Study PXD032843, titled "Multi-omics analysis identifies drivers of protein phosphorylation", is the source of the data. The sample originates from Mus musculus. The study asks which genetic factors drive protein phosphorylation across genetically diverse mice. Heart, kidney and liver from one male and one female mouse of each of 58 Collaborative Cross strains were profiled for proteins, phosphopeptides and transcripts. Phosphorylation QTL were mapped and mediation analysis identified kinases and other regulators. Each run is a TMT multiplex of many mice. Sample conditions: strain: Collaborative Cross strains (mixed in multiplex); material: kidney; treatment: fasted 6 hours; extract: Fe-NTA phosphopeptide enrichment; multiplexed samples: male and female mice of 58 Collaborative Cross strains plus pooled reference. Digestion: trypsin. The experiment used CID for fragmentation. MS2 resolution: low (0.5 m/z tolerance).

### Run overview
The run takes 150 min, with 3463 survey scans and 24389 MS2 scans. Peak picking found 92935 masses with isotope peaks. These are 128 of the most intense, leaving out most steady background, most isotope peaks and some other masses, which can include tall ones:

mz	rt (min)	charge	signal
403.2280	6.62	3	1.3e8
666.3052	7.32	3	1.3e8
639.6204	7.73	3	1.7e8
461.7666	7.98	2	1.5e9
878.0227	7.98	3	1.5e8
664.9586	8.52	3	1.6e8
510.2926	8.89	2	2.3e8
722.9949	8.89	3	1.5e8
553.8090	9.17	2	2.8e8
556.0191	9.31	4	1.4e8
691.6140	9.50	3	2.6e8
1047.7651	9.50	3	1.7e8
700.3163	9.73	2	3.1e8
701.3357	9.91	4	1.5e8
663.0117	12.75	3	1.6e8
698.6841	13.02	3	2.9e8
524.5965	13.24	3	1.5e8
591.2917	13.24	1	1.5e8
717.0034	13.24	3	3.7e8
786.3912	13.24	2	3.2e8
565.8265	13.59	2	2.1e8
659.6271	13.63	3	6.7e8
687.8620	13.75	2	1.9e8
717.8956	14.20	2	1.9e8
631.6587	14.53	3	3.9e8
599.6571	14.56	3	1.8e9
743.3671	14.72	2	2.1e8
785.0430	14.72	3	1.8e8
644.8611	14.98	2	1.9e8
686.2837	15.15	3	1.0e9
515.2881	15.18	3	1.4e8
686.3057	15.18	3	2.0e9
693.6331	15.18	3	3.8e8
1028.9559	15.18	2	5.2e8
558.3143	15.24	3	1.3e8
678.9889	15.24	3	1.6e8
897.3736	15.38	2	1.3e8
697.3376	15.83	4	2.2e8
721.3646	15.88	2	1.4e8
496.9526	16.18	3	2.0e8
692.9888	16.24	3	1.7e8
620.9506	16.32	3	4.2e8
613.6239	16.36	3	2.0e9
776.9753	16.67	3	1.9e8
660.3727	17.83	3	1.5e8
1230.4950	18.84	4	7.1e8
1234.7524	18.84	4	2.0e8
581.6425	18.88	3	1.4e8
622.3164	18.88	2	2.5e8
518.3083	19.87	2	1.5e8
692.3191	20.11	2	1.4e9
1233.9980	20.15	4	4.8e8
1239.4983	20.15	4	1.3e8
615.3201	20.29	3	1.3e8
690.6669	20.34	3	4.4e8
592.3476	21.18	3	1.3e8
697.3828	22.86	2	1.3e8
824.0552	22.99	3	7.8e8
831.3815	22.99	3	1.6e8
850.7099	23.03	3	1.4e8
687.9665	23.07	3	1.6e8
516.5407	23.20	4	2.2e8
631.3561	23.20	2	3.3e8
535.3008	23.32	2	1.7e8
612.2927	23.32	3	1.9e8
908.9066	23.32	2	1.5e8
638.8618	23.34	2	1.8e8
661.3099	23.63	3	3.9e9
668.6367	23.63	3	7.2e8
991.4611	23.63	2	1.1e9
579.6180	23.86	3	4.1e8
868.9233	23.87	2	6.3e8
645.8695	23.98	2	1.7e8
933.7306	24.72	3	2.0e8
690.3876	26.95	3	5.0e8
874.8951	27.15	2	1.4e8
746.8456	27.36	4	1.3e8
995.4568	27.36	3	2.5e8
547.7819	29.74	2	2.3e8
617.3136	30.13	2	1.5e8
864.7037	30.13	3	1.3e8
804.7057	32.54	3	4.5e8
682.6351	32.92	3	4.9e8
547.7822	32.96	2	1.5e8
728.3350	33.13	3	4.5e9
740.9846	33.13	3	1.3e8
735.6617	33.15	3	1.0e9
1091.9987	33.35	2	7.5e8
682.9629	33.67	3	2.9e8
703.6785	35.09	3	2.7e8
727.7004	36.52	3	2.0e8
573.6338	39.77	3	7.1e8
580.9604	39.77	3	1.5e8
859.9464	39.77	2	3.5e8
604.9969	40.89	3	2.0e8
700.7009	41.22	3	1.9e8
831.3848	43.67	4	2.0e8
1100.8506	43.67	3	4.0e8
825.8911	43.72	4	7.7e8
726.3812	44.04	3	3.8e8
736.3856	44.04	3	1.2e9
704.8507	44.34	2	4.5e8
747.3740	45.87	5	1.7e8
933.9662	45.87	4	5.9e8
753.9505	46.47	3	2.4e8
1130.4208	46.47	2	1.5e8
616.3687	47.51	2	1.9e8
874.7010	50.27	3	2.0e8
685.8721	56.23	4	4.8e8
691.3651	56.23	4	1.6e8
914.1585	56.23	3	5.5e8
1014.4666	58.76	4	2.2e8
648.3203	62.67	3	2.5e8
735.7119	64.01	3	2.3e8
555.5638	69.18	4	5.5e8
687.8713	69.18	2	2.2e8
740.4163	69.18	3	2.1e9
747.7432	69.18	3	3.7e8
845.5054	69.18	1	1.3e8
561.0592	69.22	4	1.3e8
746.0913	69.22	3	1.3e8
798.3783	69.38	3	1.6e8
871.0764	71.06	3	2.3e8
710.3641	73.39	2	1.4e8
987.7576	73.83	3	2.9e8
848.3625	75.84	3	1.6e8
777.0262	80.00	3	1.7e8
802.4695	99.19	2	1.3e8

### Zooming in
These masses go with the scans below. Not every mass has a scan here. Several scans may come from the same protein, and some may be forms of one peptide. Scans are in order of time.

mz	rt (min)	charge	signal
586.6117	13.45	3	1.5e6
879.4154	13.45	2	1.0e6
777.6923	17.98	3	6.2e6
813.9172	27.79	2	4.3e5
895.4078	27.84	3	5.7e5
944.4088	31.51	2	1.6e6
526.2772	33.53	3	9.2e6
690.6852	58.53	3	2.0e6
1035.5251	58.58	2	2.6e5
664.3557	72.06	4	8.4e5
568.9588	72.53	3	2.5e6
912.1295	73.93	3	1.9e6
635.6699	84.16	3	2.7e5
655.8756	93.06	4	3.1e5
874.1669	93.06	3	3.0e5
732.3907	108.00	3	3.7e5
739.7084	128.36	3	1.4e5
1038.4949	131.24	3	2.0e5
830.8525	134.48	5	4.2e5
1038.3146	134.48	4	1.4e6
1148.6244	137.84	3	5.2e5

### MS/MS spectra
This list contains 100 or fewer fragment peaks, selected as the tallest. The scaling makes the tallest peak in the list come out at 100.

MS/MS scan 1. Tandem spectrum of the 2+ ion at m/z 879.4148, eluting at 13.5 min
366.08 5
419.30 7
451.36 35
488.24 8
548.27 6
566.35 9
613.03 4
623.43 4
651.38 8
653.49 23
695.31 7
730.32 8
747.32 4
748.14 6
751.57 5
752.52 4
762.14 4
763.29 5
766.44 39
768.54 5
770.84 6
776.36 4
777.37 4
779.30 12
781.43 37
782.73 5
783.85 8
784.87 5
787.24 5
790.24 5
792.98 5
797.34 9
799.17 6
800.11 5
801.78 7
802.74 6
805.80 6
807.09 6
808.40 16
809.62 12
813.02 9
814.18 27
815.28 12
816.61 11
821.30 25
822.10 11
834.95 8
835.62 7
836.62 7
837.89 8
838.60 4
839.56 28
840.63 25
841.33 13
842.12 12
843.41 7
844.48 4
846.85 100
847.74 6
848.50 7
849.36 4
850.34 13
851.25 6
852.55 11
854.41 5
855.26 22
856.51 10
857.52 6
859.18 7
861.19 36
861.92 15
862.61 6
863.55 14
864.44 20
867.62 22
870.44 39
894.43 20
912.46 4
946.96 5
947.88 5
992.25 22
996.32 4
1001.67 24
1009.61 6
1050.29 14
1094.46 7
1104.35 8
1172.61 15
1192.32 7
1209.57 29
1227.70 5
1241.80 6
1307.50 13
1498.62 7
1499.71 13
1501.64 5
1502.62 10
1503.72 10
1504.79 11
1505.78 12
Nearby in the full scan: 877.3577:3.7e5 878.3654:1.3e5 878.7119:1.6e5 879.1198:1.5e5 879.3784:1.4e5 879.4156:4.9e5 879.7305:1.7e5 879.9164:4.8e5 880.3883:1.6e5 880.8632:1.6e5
Likeliest peptide: (+304.21)-NS(+79.97)YQDAEDK(+304.21)
Confidence: 99%
From: Caldesmon 1 (Cald1, E9QA16)
Explained peaks:
- b1, 419.30
- y1, 451.36
- b2-H3PO4, 488.24
- y2-H2O, 548.27
- y2, 566.35
- b3-H3PO4, 651.38
- y3, 695.31
- y4, 766.44
- y5-NH3, 864.44
- prec-H2O(2+), 870.44
- b5-H3PO4, 894.43
- y6, 1009.61
- b7-H3PO4, 1094.46
- y7, 1172.61
- b8-H3PO4, 1209.57
- b8, 1307.50

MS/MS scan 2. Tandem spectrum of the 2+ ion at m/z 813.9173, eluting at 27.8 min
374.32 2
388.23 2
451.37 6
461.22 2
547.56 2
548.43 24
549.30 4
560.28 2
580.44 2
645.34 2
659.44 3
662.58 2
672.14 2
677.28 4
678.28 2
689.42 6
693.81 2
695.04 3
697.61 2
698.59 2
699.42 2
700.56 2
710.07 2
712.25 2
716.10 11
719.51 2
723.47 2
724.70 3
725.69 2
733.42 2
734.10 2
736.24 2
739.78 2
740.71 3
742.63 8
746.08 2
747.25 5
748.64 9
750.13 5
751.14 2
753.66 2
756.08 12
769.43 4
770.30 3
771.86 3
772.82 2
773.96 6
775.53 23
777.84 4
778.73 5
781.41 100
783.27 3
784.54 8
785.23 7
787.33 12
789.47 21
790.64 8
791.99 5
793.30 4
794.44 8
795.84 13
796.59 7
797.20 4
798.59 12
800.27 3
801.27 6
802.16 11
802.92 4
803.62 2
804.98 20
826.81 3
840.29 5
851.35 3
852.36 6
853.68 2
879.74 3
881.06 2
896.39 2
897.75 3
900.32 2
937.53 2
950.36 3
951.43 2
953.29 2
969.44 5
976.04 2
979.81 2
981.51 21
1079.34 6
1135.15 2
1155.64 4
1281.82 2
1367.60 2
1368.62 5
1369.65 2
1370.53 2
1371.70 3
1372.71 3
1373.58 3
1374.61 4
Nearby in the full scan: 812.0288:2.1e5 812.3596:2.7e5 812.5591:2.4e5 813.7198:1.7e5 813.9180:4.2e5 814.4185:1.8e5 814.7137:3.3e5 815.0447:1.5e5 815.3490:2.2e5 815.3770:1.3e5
Likeliest peptide: (+304.21)-S(+79.97)SVEYEPK(+304.21)
Confidence: 95%
Alternatives: (+304.21)-SS(+79.97)VEYEPK(+304.21), 5%
The doubt is over which residue is modified.
From: Propionyl-CoA carboxylase alpha chain, mitochondrial (Pcca, Q91ZA3)
Explained peaks (top candidate):
- y1, 451.37
- b2-H3PO4, 461.22
- y2, 548.43
- y2 iso1, 549.30
- b3-H3PO4, 560.28
- y3-H2O, 659.44
- y3, 677.28
- y3 iso1, 678.28
- b4-H3PO4, 689.42
- b4-H2O, 769.43
- b4, 787.33
- prec-H2O(2+), 804.98
- b5-H3PO4, 852.36
- b5, 950.36
- y5, 969.44
- b6-H3PO4, 981.51
- b6, 1079.34
- y7, 1155.64

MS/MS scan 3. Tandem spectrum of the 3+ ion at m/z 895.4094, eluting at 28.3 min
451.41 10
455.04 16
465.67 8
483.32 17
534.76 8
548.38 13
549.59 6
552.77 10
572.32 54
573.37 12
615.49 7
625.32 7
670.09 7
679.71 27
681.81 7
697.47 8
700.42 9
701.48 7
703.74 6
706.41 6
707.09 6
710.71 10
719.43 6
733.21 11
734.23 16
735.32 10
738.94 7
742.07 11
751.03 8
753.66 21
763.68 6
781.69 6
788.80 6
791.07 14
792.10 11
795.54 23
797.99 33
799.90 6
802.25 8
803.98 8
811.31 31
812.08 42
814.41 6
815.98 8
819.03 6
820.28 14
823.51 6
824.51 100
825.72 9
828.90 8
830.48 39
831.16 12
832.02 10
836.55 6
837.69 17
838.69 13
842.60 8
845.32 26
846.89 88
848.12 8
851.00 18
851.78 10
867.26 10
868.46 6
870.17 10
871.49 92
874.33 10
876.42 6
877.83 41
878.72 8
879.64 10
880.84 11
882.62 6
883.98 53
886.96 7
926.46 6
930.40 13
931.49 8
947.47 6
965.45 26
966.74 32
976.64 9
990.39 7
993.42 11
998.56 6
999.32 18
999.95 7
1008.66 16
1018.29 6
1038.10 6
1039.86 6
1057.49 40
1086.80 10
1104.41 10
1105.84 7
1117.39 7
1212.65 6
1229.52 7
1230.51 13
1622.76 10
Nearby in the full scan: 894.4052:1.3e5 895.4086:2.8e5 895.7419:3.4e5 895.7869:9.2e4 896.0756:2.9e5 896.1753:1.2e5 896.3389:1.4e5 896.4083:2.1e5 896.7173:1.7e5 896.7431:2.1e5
Likeliest peptide: (+304.21)-EHYPVSSPSS(+79.97)PS(+79.97)PPAQPGGVSR
Confidence: 80%
Alternatives: (+304.21)-EHYPVSSPS(+79.97)SPS(+79.97)PPAQPGGVSR, 10%
The doubt is over which residue is modified.
From: Ankyrin repeat domain-containing protein 17 (Ankrd17, Q99NH0)
Explained peaks (top candidate):
- b5(2+), 465.67
- y10(2+), 483.32
- b7(2+), 552.77
- y6, 572.32
- y6 iso1, 573.37
- y12(2+), 615.49
- y7, 700.42
- a3, 706.41
- b3, 734.23
- b3 iso1, 735.32
- y15-H3PO4(2+) or y14(2+), 742.07
- y15(2+), 791.07
- b12-H3PO4(2+), 811.31
- y17-H3PO4(2+), 828.90
- y17(2+), 877.83
- b5, 930.40
- b5 iso1, 931.49
- y10-H2O, 947.47
- y10, 965.45
- b15(2+), 993.42
- y20(2+), 1057.49
- b7, 1104.41
- y12, 1229.52

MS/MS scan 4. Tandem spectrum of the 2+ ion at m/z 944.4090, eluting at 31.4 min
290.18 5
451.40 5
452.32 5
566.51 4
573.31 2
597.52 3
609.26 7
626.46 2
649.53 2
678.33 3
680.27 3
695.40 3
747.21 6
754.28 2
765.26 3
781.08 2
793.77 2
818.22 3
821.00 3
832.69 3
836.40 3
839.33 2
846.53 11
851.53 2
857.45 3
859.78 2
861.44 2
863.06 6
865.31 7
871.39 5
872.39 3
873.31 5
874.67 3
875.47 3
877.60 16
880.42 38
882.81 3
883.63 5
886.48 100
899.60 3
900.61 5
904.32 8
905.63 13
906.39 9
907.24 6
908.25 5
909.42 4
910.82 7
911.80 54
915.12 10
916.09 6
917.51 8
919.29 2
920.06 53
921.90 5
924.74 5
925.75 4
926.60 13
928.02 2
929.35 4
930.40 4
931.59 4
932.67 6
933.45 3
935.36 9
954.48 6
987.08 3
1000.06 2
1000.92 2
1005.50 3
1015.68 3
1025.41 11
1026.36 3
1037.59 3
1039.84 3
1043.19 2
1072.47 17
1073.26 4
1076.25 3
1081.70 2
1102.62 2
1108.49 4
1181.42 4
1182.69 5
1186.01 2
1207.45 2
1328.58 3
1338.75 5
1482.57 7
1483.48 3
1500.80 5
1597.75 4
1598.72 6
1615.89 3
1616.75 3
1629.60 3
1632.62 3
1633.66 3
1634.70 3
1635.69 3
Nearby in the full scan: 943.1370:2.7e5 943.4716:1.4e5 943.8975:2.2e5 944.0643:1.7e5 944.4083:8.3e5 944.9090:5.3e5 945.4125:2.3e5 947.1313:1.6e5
Likeliest peptide: (+304.21)-FSSQEAASS(+79.97)FGDDR
Confidence: 70%
Alternatives: (+304.21)-FSSQEAAS(+79.97)SFGDDR, 30%
The doubt is over which residue is modified.
From: Propionyl-CoA carboxylase alpha chain, mitochondrial (Pcca, Q91ZA3)
Explained peaks (top candidate):
- y2, 290.18
- b1, 452.32
- y5, 609.26
- y6-H3PO4, 678.33
- b4, 754.28
- y7-H3PO4, 765.26
- y8-H3PO4, 836.40
- b5-H2O, 865.31
- a6, 926.60
- prec-H2O(2+), 935.36
- b6, 954.48
- b7, 1025.41
- b7 iso1, 1026.36
- b9-H3PO4, 1181.42
- b10-H3PO4, 1328.58
- b12-H3PO4, 1500.80
- b12, 1598.72

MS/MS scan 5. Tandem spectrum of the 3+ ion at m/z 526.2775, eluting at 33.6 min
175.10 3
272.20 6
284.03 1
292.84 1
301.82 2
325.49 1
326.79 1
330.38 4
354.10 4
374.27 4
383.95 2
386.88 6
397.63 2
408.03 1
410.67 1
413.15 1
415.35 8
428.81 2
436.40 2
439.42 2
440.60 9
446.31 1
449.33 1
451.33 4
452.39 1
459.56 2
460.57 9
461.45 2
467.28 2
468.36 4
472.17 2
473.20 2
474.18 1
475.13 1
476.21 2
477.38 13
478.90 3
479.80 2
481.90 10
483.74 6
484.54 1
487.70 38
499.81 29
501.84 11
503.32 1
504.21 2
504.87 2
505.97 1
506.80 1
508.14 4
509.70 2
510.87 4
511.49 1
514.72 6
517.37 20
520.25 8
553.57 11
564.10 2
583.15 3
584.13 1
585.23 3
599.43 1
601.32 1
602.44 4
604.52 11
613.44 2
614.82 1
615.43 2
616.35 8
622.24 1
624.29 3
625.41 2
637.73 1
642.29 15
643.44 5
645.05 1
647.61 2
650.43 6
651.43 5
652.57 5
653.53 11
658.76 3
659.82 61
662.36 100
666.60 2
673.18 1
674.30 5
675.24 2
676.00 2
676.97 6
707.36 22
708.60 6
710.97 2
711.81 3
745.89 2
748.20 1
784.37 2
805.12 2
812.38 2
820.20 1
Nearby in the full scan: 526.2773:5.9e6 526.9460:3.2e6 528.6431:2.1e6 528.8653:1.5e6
Likeliest peptide: (+304.21)-S(+79.97)LYGLGSSRPR
Confidence: 99%
From: Keratin, type II cytoskeletal 7 (Krt7, Q9DCV7) (or a close relative)
Explained peaks:
- y1, 175.10
- y2, 272.20
- b1, 472.17
- y10(2+), 553.57
- y5, 602.44
- b9-H3PO4(2+), 604.52
- y6-NH3, 642.29
- y6-NH3 iso1, 643.44
- b3-H3PO4, 650.43
- b9(2+), 653.53
- b4-H3PO4, 707.36

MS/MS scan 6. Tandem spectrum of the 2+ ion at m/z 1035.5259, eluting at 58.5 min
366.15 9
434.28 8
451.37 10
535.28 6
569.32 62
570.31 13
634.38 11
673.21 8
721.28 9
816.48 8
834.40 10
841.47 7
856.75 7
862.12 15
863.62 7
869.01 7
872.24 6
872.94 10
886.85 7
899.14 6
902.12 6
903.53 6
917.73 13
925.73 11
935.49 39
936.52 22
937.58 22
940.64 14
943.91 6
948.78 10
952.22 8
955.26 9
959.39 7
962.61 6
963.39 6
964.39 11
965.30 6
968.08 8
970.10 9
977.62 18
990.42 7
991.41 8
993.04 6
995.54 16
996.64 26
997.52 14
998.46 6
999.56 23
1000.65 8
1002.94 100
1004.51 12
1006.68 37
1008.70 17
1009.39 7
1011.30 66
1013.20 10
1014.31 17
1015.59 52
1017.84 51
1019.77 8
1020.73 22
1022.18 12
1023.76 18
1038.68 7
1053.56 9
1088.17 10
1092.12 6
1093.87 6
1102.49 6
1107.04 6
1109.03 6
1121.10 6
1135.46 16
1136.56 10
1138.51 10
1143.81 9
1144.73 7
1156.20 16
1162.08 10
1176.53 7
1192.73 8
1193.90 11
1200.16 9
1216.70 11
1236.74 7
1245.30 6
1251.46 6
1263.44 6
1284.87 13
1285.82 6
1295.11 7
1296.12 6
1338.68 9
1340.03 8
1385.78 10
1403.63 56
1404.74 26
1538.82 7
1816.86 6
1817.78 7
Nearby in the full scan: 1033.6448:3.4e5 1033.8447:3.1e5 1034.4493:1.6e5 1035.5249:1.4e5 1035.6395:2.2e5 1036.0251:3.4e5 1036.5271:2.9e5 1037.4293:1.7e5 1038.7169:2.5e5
Likeliest peptide: (+304.21)-ETVSLTPSGSAS(+79.97)PPSLR
Confidence: 95%
From: IQ domain-containing protein E (Iqce, Q6PCQ0)
Explained peaks:
- b1, 434.28
- b2, 535.28
- y5, 569.32
- y5 iso1, 570.31
- b3, 634.38
- b4, 721.28
- b5-H2O, 816.48
- b5, 834.40
- b6, 935.49
- b6 iso1, 936.52
- y10-H3PO4, 940.64
- a7, 1004.51
- y11, 1135.46
- y11 iso1, 1136.56
- y12-H3PO4, 1138.51
- b9, 1176.53
- y13-H3PO4, 1251.46
- b10, 1263.44
- y14-H3PO4, 1338.68
- b12-H3PO4, 1403.63
- b12-H3PO4 iso1, 1404.74
- y16-H3PO4, 1538.82

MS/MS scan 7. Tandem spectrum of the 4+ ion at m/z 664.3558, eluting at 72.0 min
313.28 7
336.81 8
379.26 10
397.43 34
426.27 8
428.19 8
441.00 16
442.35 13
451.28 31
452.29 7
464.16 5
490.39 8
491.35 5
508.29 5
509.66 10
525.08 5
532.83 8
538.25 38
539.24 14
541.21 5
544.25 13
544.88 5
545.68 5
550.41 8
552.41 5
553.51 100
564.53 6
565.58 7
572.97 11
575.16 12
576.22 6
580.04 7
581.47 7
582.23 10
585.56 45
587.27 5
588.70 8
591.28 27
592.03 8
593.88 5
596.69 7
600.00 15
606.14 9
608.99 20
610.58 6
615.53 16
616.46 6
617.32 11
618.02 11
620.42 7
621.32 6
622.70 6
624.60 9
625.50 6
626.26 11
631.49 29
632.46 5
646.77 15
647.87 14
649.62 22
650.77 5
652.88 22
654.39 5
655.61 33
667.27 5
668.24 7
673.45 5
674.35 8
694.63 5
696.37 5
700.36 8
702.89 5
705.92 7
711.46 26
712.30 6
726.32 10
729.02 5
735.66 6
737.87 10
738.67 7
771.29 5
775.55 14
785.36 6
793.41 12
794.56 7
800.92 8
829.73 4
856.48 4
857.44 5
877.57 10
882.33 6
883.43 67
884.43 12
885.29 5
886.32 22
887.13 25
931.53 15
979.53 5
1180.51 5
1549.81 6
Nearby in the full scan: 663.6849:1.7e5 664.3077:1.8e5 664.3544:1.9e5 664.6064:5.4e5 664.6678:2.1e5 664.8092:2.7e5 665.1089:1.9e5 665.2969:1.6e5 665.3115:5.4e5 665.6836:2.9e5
Likeliest peptide: (+304.21)-SNS(+79.97)PLPSIQLQPQSPSASK(+304.21)
Confidence: 85%
Alternatives: (+304.21)-S(+79.97)NSPLPSIQLQPQSPSASK(+304.21), 15%
The doubt is over which residue is modified.
From: Protocadherin 1 (Pcdh1, F7BJK1)
Explained peaks (top candidate):
- y5(2+), 397.43
- y6(2+), 441.00
- y1, 451.28
- y1 iso1, 452.29
- y2, 538.25
- y2 iso1, 539.24
- y8(2+), 553.51
- b3-H3PO4, 575.16
- b3-H3PO4 iso1, 576.22
- y3-H2O, 591.28
- b9-H3PO4(2+), 606.14
- y9(2+), 617.32
- y10(2+), 674.35
- y4, 696.37
- b10(2+), 711.46
- b11-H3PO4(2+), 726.32
- y11(2+), 737.87
- y5, 793.41
- y14-H2O(2+), 877.57
- b5, 883.43
- b5 iso1, 884.43
- y14(2+), 886.32
- b14(2+), 931.53
- b8, 1180.51
- b11, 1549.81

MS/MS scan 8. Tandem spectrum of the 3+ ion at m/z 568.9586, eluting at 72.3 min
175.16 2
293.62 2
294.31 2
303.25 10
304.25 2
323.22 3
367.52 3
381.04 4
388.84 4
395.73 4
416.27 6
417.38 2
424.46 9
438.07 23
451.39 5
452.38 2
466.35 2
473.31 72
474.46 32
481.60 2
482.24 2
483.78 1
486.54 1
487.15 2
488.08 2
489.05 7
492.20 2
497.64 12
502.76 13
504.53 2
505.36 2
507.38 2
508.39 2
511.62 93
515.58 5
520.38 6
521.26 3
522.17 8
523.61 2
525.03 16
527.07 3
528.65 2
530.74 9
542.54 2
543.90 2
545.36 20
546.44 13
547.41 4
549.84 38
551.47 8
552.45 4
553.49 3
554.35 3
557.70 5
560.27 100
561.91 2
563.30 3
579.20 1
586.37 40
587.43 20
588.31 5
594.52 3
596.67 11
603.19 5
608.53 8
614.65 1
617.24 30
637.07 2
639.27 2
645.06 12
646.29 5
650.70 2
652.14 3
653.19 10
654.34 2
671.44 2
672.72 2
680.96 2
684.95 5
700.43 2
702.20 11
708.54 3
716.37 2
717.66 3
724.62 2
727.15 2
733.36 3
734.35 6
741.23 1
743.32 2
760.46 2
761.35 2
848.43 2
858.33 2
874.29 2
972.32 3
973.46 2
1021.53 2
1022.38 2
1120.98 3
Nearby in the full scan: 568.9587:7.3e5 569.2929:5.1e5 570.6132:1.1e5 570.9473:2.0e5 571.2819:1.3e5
Likeliest peptide: (+304.21)-SLS(+79.97)ADNFIGIQR
Confidence: 90%
Alternatives: (+304.21)-S(+79.97)LSADNFIGIQR, 10%
The doubt is over which residue is modified.
From: Cyclin-Y-like protein 1 (Ccnyl1, D3YUJ3)
Explained peaks (top candidate):
- y1, 175.16
- y2, 303.25
- y6(2+), 367.52
- y3, 416.27
- y3 iso1, 417.38
- y7(2+), 424.46
- b6-H3PO4(2+), 438.07
- y4, 473.31
- b7-H3PO4(2+), 511.62
- b7-H2O(2+), 551.47
- b7(2+), 560.27
- y5, 586.37
- y5 iso1, 587.43
- b9-H3PO4(2+), 596.67
- b8(2+), 617.24
- b10-H3PO4(2+), 653.19
- b10(2+), 702.20
- y6, 733.36
- b5-H3PO4, 760.46
- b6, 972.32
- b6 iso1, 973.46
- b7-H3PO4, 1021.53

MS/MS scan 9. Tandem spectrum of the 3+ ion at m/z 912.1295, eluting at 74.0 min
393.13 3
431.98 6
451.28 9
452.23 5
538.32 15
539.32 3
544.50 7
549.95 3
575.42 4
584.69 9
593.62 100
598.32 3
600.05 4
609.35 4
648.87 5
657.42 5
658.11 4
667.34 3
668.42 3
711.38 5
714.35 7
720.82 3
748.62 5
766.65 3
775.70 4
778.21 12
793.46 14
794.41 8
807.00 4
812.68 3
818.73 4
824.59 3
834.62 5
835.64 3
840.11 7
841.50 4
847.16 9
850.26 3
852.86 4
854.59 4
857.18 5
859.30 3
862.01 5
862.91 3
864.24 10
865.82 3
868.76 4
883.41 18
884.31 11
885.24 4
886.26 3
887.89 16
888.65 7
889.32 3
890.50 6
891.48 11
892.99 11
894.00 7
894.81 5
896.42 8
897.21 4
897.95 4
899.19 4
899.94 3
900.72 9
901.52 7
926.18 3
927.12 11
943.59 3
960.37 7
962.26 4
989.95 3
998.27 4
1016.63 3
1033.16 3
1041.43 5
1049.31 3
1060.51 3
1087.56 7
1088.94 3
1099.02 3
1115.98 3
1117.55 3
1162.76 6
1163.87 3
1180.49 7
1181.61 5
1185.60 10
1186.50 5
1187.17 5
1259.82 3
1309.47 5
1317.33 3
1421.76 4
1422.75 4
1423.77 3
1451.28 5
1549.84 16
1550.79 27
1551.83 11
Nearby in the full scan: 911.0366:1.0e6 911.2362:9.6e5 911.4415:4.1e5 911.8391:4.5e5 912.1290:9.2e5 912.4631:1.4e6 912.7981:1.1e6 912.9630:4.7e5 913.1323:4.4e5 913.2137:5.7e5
Compared with scan 7, this peptide measures about 79.97 Da heavier. The peaks in common include that scan's b5, b8, b10(2+), b11, y1, y2 and y5. Shifted by that mass, divided by the ion's charge: that scan's y8(2+) to 593.62, y9(2+) to 657.42, y11(2+) to 778.21.
Likeliest peptide: (+304.21)-SNS(+79.97)PLPSIQLQPQS(+79.97)PSASK(+304.21)
Confidence: 90%
Alternatives: (+304.21)-S(+79.97)NSPLPSIQLQPQS(+79.97)PSASK(+304.21), 10%
The doubt is over which residue is modified.
From: Protocadherin 1 (Pcdh1, F7BJK1)
Explained peaks (top candidate):
- y1, 451.28
- y2, 538.32
- y2 iso1, 539.32
- y8(2+), 593.62
- y3, 609.35
- y9(2+), 657.42
- b10(2+), 711.38
- y11(2+), 778.21
- y5, 793.46
- y5 iso1, 794.41
- b5, 883.41
- b5 iso1, 884.31
- b13(2+), 887.89
- y6, 960.37
- y8-H3PO4, 1087.56
- b17(2+), 1099.02
- b8, 1180.49
- b8 iso1, 1181.61
- y8, 1185.60
- y8 iso1, 1186.50
- b10, 1421.76
- b10 iso1, 1422.75
- b11, 1549.84

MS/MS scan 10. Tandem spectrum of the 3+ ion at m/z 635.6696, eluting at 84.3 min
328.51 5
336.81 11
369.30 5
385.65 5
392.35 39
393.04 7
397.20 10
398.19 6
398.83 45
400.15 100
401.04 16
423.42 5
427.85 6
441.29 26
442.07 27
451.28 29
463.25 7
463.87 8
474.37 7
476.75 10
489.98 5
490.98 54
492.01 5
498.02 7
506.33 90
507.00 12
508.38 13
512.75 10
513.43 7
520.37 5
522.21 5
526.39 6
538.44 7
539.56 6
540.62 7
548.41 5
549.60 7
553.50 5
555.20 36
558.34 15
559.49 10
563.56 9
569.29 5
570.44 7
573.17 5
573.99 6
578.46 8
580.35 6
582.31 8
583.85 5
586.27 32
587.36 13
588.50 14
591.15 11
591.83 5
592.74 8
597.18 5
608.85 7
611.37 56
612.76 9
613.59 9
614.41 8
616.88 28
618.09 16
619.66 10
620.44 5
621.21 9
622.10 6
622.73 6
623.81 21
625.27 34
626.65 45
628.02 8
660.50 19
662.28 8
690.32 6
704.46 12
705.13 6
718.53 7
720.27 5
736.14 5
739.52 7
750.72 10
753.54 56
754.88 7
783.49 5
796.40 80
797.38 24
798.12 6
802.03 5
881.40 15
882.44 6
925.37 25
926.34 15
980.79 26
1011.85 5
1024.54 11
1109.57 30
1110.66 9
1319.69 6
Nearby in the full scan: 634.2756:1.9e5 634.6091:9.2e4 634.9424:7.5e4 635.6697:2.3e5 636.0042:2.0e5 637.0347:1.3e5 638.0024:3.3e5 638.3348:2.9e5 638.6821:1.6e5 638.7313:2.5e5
Likeliest peptide: (+304.21)-ALS(+79.97)PQVEPLWPQR
Confidence: 99%
From: Homeobox and leucine zipper protein Homez (Homez, Q80W88)
Explained peaks:
- y6(2+), 398.83
- y3, 400.15
- y3 iso1, 401.04
- b6-H3PO4(2+), 442.07
- y7(2+), 463.25
- b6(2+), 490.98
- b7-H3PO4(2+), 506.33
- y8(2+), 512.75
- b7(2+), 555.20
- b3-H3PO4, 558.34
- y4-NH3, 569.29
- y4, 586.27
- y4 iso1, 587.36
- b9-H3PO4(2+), 611.37
- y10(2+), 625.27
- b9(2+), 660.50
- b10-H3PO4(2+), 704.46
- b10(2+) or b4, 753.54
- b5-H3PO4, 783.49
- y6, 796.40
- y6 iso1, 797.38
- b11(2+), 802.03
- b5, 881.40
- y7, 925.37
- y7 iso1, 926.34
- y8, 1024.54
- b7, 1109.57
- b7 iso1, 1110.66
- b9, 1319.69

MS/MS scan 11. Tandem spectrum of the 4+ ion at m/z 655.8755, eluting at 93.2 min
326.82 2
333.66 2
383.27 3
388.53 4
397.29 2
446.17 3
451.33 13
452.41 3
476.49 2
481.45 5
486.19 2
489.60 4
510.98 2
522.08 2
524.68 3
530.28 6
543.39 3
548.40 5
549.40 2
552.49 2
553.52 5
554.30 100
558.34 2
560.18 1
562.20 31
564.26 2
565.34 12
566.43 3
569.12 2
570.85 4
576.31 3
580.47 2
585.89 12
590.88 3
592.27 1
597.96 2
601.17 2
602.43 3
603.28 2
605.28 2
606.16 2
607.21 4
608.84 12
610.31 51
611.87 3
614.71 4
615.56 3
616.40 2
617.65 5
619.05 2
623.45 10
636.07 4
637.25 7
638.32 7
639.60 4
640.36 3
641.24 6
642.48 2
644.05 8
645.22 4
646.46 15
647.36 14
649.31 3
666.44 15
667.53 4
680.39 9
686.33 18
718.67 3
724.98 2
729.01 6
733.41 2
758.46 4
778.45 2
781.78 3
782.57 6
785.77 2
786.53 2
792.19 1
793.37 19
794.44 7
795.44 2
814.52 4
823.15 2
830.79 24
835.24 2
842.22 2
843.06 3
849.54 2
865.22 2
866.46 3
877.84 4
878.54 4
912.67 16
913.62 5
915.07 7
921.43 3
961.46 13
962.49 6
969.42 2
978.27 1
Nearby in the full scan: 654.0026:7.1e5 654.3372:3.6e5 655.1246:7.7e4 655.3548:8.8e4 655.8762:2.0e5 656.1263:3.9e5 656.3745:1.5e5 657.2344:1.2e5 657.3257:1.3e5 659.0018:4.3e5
Likeliest peptide: (+304.21)-T(+79.97)PPLPAPPPPPDIRPLEK(+304.21)
Confidence: 85%
From: Homeobox and leucine zipper protein Homez (Homez, Q80W88)
Explained peaks:
- y1, 451.33
- y1 iso1, 452.41
- y12(3+), 554.30
- b2-H2O, 565.34
- b2-H2O iso1, 566.43
- y2, 580.47
- y14(3+), 610.31
- b10-H2O(2+), 666.44
- b3, 680.39
- b4, 793.37
- b4 iso1, 794.44
- y12(2+), 830.79
- b6, 961.46
- b6 iso1, 962.49

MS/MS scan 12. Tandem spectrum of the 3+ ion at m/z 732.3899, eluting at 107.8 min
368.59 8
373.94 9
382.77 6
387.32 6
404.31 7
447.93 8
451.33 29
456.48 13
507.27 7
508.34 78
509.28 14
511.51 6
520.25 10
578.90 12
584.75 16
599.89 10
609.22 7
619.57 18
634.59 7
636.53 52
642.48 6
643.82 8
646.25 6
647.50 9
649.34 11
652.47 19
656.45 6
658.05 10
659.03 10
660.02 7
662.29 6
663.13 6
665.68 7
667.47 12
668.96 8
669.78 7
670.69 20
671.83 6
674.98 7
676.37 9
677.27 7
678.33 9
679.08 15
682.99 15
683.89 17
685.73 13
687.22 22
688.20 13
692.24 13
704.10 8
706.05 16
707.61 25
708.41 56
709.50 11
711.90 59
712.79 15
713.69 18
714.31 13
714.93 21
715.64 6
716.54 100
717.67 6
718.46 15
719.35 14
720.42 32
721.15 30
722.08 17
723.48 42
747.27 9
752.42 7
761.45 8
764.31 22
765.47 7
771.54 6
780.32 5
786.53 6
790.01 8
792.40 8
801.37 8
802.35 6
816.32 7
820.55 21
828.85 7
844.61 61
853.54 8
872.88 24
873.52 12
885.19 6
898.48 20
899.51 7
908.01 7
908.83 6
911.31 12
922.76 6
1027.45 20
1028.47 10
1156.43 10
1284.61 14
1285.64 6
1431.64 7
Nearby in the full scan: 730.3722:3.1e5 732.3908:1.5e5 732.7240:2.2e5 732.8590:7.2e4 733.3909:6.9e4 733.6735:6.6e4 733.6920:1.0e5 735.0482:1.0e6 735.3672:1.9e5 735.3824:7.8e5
Likeliest peptide: (+304.21)-ISS(+79.97)LLEEQFQQGK(+304.21)
Confidence: 50%
Alternatives: (+304.21)-IS(+79.97)SLLEEQFQQGK(+304.21), 45%
The doubt is over which residue is modified.
From: Small ribosomal subunit protein eS8 (Rps8, P62242)
Explained peaks (top candidate):
- y4(2+), 382.77
- y1, 451.33
- y5(2+), 456.48
- y2, 508.34
- y2 iso1, 509.28
- y6(2+), 520.25
- b7(2+), 578.90
- y7(2+), 584.75
- y3, 636.53
- y8(2+), 649.34
- b9-H3PO4(2+), 667.47
- y9(2+), 706.05
- b9(2+), 716.54
- y4, 764.31
- y4 iso1, 765.47
- b11(2+), 844.61
- b12(2+), 872.88
- b5, 898.48
- b5 iso1, 899.51
- b6, 1027.45
- b6 iso1, 1028.47
- b7, 1156.43
- b8, 1284.61
- b8 iso1, 1285.64
- b9, 1431.64

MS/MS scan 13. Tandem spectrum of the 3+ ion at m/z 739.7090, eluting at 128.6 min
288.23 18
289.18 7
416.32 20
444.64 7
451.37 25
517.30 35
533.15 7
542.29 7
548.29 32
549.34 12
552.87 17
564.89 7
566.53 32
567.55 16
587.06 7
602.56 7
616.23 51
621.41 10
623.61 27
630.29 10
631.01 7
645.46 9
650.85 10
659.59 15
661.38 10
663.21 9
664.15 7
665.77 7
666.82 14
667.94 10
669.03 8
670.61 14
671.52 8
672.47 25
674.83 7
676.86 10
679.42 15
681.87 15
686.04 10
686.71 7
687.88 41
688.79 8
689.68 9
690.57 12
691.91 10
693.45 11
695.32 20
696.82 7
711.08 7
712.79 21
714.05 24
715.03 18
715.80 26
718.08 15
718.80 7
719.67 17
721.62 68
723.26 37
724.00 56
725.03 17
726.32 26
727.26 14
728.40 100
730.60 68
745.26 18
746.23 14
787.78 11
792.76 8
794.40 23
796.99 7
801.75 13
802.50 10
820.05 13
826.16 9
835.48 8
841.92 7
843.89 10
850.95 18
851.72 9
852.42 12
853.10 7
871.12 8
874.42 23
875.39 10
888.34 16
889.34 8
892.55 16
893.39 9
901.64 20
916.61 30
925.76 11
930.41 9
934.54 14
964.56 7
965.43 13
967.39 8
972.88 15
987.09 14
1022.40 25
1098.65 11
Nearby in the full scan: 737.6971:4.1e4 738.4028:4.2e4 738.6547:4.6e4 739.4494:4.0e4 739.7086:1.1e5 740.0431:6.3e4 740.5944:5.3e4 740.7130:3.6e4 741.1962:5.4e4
Likeliest peptide: (+304.21)-ELSAS(+79.97)NPFLEDITQLR
Confidence: 60%
Alternatives: (+304.21)-ELS(+79.97)ASNPFLEDITQLR, 40%
The doubt is over which residue is modified.
From: Metastasis-associated in colon cancer protein 1 (Macc1, E9PXX8)
Explained peaks (top candidate):
- y2, 288.23
- y3, 416.32
- y4, 517.30
- y10(2+) or b8(2+), 616.23
- b9-H3PO4(2+), 623.61
- y5, 630.29
- b9(2+), 672.47
- b10-H3PO4(2+), 687.88
- b11(2+), 794.40
- b12-H2O(2+), 841.92
- b12(2+), 850.95
- b13-H3PO4(2+), 852.42
- y7, 874.42
- y7 iso1, 875.39
- y15(2+) or b13-H2O(2+), 892.55
- b13(2+), 901.64
- b14-H3PO4(2+), 916.61
- b14(2+), 965.43

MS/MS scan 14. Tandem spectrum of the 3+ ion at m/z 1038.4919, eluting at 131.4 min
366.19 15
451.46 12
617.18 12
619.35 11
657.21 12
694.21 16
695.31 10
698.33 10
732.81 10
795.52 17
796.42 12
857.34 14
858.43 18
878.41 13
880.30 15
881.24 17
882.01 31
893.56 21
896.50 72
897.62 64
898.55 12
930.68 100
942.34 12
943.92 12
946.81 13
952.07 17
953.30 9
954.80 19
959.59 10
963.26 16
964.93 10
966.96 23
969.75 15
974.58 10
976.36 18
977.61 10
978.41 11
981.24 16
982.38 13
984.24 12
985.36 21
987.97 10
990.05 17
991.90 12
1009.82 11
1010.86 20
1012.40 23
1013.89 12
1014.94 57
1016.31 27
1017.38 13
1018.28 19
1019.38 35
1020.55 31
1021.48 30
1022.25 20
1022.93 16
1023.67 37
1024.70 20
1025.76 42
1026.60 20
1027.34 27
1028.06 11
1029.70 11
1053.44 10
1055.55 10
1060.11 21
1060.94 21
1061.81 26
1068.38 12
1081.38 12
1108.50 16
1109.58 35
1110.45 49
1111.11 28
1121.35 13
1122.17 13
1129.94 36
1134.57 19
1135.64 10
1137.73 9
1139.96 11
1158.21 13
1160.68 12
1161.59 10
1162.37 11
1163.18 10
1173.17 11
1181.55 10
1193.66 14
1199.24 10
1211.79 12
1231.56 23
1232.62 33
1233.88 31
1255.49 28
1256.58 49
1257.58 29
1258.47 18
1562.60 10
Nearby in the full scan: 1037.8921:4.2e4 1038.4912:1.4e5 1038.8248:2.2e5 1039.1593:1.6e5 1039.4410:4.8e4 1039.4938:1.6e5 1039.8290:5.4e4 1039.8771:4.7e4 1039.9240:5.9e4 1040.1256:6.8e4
Likeliest peptide: (+304.21)-VDYLTPDFPSLS(+79.97)YPNYYTLM(+15.99)TGR
Confidence: 80%
Alternatives: (+304.21)-VDYLTPDFPS(+79.97)LSYPNYYTLM(+15.99)TGR, 15%
The doubt is over which residue is modified.
From: Glycerophosphocholine cholinephosphodiesterase ENPP6 (Enpp6, Q8BGN3)
Explained peaks (top candidate):
- y6, 694.21
- b4, 795.52
- y7, 857.34
- b5-H2O, 878.41
- y14(2+) or y15-H3PO4(2+), 881.24
- b5, 896.50
- b7, 1108.50
- y18(2+), 1109.58
- y9, 1134.57
- y9 iso1, 1135.64
- y10, 1231.56

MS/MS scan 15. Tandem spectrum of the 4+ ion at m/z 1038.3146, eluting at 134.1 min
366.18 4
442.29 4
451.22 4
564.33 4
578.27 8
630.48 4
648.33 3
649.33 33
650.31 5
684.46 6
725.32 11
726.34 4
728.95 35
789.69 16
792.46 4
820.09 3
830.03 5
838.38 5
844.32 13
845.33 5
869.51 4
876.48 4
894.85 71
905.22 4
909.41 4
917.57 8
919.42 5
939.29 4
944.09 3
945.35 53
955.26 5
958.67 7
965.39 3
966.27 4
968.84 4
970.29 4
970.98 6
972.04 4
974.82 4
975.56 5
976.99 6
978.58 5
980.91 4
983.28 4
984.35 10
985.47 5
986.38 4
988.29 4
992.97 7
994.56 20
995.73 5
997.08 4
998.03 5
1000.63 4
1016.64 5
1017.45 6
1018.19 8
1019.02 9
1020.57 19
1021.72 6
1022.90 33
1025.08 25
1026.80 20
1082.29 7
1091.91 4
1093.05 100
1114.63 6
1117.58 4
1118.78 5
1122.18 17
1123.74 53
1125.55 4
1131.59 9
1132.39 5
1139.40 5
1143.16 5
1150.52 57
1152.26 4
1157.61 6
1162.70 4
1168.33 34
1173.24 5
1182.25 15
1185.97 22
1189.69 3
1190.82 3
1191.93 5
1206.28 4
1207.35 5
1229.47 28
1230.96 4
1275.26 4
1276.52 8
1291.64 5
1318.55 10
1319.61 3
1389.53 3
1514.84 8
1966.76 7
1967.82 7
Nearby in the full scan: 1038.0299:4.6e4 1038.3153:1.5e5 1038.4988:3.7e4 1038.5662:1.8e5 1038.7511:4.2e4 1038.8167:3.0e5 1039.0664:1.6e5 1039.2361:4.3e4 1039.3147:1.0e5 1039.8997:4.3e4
Likeliest peptide: (+304.21)-DSAAPS(+79.97)PIPASDSLSADPVVTPLPLPLK(+304.21)PGEPGLR
Confidence: 98%
From: FK506-binding protein 15 (Fkbp15, Q6P9Q6)
Explained peaks:
- y4, 442.29
- b3, 578.27
- b4, 649.33
- b4 iso1, 650.31
- y7, 725.32
- y7 iso1, 726.34
- y18(3+), 728.95
- y12(2+), 789.69
- y14(2+), 894.85
- y15(2+), 945.35
- b17(2+), 984.35
- y16(2+), 994.56
- y18(2+), 1093.05
- b8, 1123.74
- b20(2+), 1131.59
- y19(2+), 1150.52
- y8, 1157.61
- y31(3+), 1168.33
- b21(2+), 1182.25
- y20(2+), 1185.97
- y21(2+), 1229.47
- b10, 1291.64
- b17, 1966.76
- b17 iso1, 1967.82

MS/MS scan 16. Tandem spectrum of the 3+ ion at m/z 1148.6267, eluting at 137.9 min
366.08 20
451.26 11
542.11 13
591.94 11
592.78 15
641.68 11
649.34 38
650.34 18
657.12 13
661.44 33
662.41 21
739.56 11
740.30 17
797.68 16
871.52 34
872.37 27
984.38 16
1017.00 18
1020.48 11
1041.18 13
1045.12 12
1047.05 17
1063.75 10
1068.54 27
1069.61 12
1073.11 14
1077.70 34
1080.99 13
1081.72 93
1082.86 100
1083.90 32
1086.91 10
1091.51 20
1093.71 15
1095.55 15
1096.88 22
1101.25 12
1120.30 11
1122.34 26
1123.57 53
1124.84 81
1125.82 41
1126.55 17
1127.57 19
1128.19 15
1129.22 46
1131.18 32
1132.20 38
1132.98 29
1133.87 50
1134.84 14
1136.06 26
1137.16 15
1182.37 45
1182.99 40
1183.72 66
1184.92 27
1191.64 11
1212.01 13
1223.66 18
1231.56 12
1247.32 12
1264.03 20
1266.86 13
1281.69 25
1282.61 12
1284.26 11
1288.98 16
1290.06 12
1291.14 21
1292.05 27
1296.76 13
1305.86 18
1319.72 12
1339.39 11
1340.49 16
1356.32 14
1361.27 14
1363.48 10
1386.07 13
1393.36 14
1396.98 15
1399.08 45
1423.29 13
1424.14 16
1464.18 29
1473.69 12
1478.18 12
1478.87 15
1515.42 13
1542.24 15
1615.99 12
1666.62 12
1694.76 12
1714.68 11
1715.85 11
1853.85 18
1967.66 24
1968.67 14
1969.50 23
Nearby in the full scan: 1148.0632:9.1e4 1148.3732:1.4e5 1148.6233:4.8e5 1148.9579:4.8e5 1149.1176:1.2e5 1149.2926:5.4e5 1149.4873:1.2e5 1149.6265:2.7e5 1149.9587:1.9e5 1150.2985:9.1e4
Against scan 15, this peptide measures about 706.37 Da lighter. Shared peaks include that scan's b4, b8 and b21(2+). Moved by the same mass, divided by the ion's charge: that scan's y8 to 451.26 (y1 here), y15(2+) to 591.94 (y8(2+) here), y16(2+) to 641.68 (y9(2+) here), y18(2+) to 739.56 (y11(2+) here).
Likeliest peptide: (+304.21)-DSAAPS(+79.97)PIPASDSLSADPVVTPLPLPLK(+304.21)
Confidence: 80%
From: FK506-binding protein 15 (Fkbp15, Q6P9Q6), if the peptide is right
Explained peaks:
- y1, 451.26
- y8(2+), 591.94
- y9(2+), 641.68
- b4, 649.34
- b4 iso1, 650.34
- y3, 661.44
- y11(2+), 739.56
- y5, 871.52
- y7-H2O, 1063.75
- b19-H2O(2+), 1073.11
- y7, 1081.72
- b20-H3PO4(2+), 1082.86
- a8, 1095.55
- b8, 1123.57
- b21(2+), 1182.37
- y8, 1182.99
- y9, 1281.69
- y9 iso1, 1282.61

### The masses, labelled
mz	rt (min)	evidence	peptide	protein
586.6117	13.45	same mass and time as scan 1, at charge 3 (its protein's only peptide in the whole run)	(+304.21)-NS(+79.97)YQDAEDK(+304.21)	Cald1 (rests on one peptide)
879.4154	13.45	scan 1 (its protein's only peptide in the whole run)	(+304.21)-NS(+79.97)YQDAEDK(+304.21)	Cald1 (rests on one peptide)
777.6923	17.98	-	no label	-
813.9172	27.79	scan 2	(+304.21)-S(+79.97)SVEYEPK(+304.21) (site uncertain)	Pcca
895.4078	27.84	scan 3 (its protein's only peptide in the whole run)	(+304.21)-EHYPVSSPSS(+79.97)PS(+79.97)PPAQPGGVSR (site uncertain)	Ankrd17 (rests on one peptide)
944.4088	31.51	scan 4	(+304.21)-FSSQEAASS(+79.97)FGDDR (site uncertain)	Pcca
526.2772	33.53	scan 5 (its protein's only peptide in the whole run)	(+304.21)-S(+79.97)LYGLGSSRPR	Krt7 (or a close relative) (rests on one peptide)
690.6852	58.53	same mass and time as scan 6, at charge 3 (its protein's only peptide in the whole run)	(+304.21)-ETVSLTPSGSAS(+79.97)PPSLR	Iqce (rests on one peptide)
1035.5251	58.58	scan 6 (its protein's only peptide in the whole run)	(+304.21)-ETVSLTPSGSAS(+79.97)PPSLR	Iqce (rests on one peptide)
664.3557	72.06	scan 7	(+304.21)-SNS(+79.97)PLPSIQLQPQSPSASK(+304.21) (site uncertain)	Pcdh1
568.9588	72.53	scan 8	(+304.21)-SLS(+79.97)ADNFIGIQR (site uncertain)	Ccnyl1
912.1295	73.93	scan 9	(+304.21)-SNS(+79.97)PLPSIQLQPQS(+79.97)PSASK(+304.21) (site uncertain)	Pcdh1
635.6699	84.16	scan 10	(+304.21)-ALS(+79.97)PQVEPLWPQR	Homez
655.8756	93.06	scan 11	(+304.21)-T(+79.97)PPLPAPPPPPDIRPLEK(+304.21)	Homez
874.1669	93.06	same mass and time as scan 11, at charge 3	(+304.21)-T(+79.97)PPLPAPPPPPDIRPLEK(+304.21)	Homez
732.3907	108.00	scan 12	(+304.21)-ISS(+79.97)LLEEQFQQGK(+304.21) (site uncertain)	Rps8
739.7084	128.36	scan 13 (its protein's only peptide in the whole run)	(+304.21)-ELSAS(+79.97)NPFLEDITQLR (site uncertain)	Macc1 (rests on one peptide)
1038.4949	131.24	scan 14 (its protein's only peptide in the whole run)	(+304.21)-VDYLTPDFPSLS(+79.97)YPNYYTLM(+15.99)TGR (site uncertain)	Enpp6 (rests on one peptide)
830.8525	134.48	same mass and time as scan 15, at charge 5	(+304.21)-DSAAPS(+79.97)PIPASDSLSADPVVTPLPLPLK(+304.21)PGEPGLR	Fkbp15
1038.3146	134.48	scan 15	(+304.21)-DSAAPS(+79.97)PIPASDSLSADPVVTPLPLPLK(+304.21)PGEPGLR	Fkbp15
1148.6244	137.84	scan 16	(+304.21)-DSAAPS(+79.97)PIPASDSLSADPVVTPLPLPLK(+304.21) (uncertain)	Fkbp15, if the peptide is right

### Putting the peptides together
- Scans 2 and 4: 2 peptides of Propionyl-CoA carboxylase alpha chain, mitochondrial (Pcca, Q91ZA3). These scans cover residues 48-55 and 240-253 of its 724 residues.
- Scans 10 and 11: 2 peptides of Homeobox and leucine zipper protein Homez (Homez, Q80W88). These scans cover residues 316-328 and 443-460 of its 542 residues.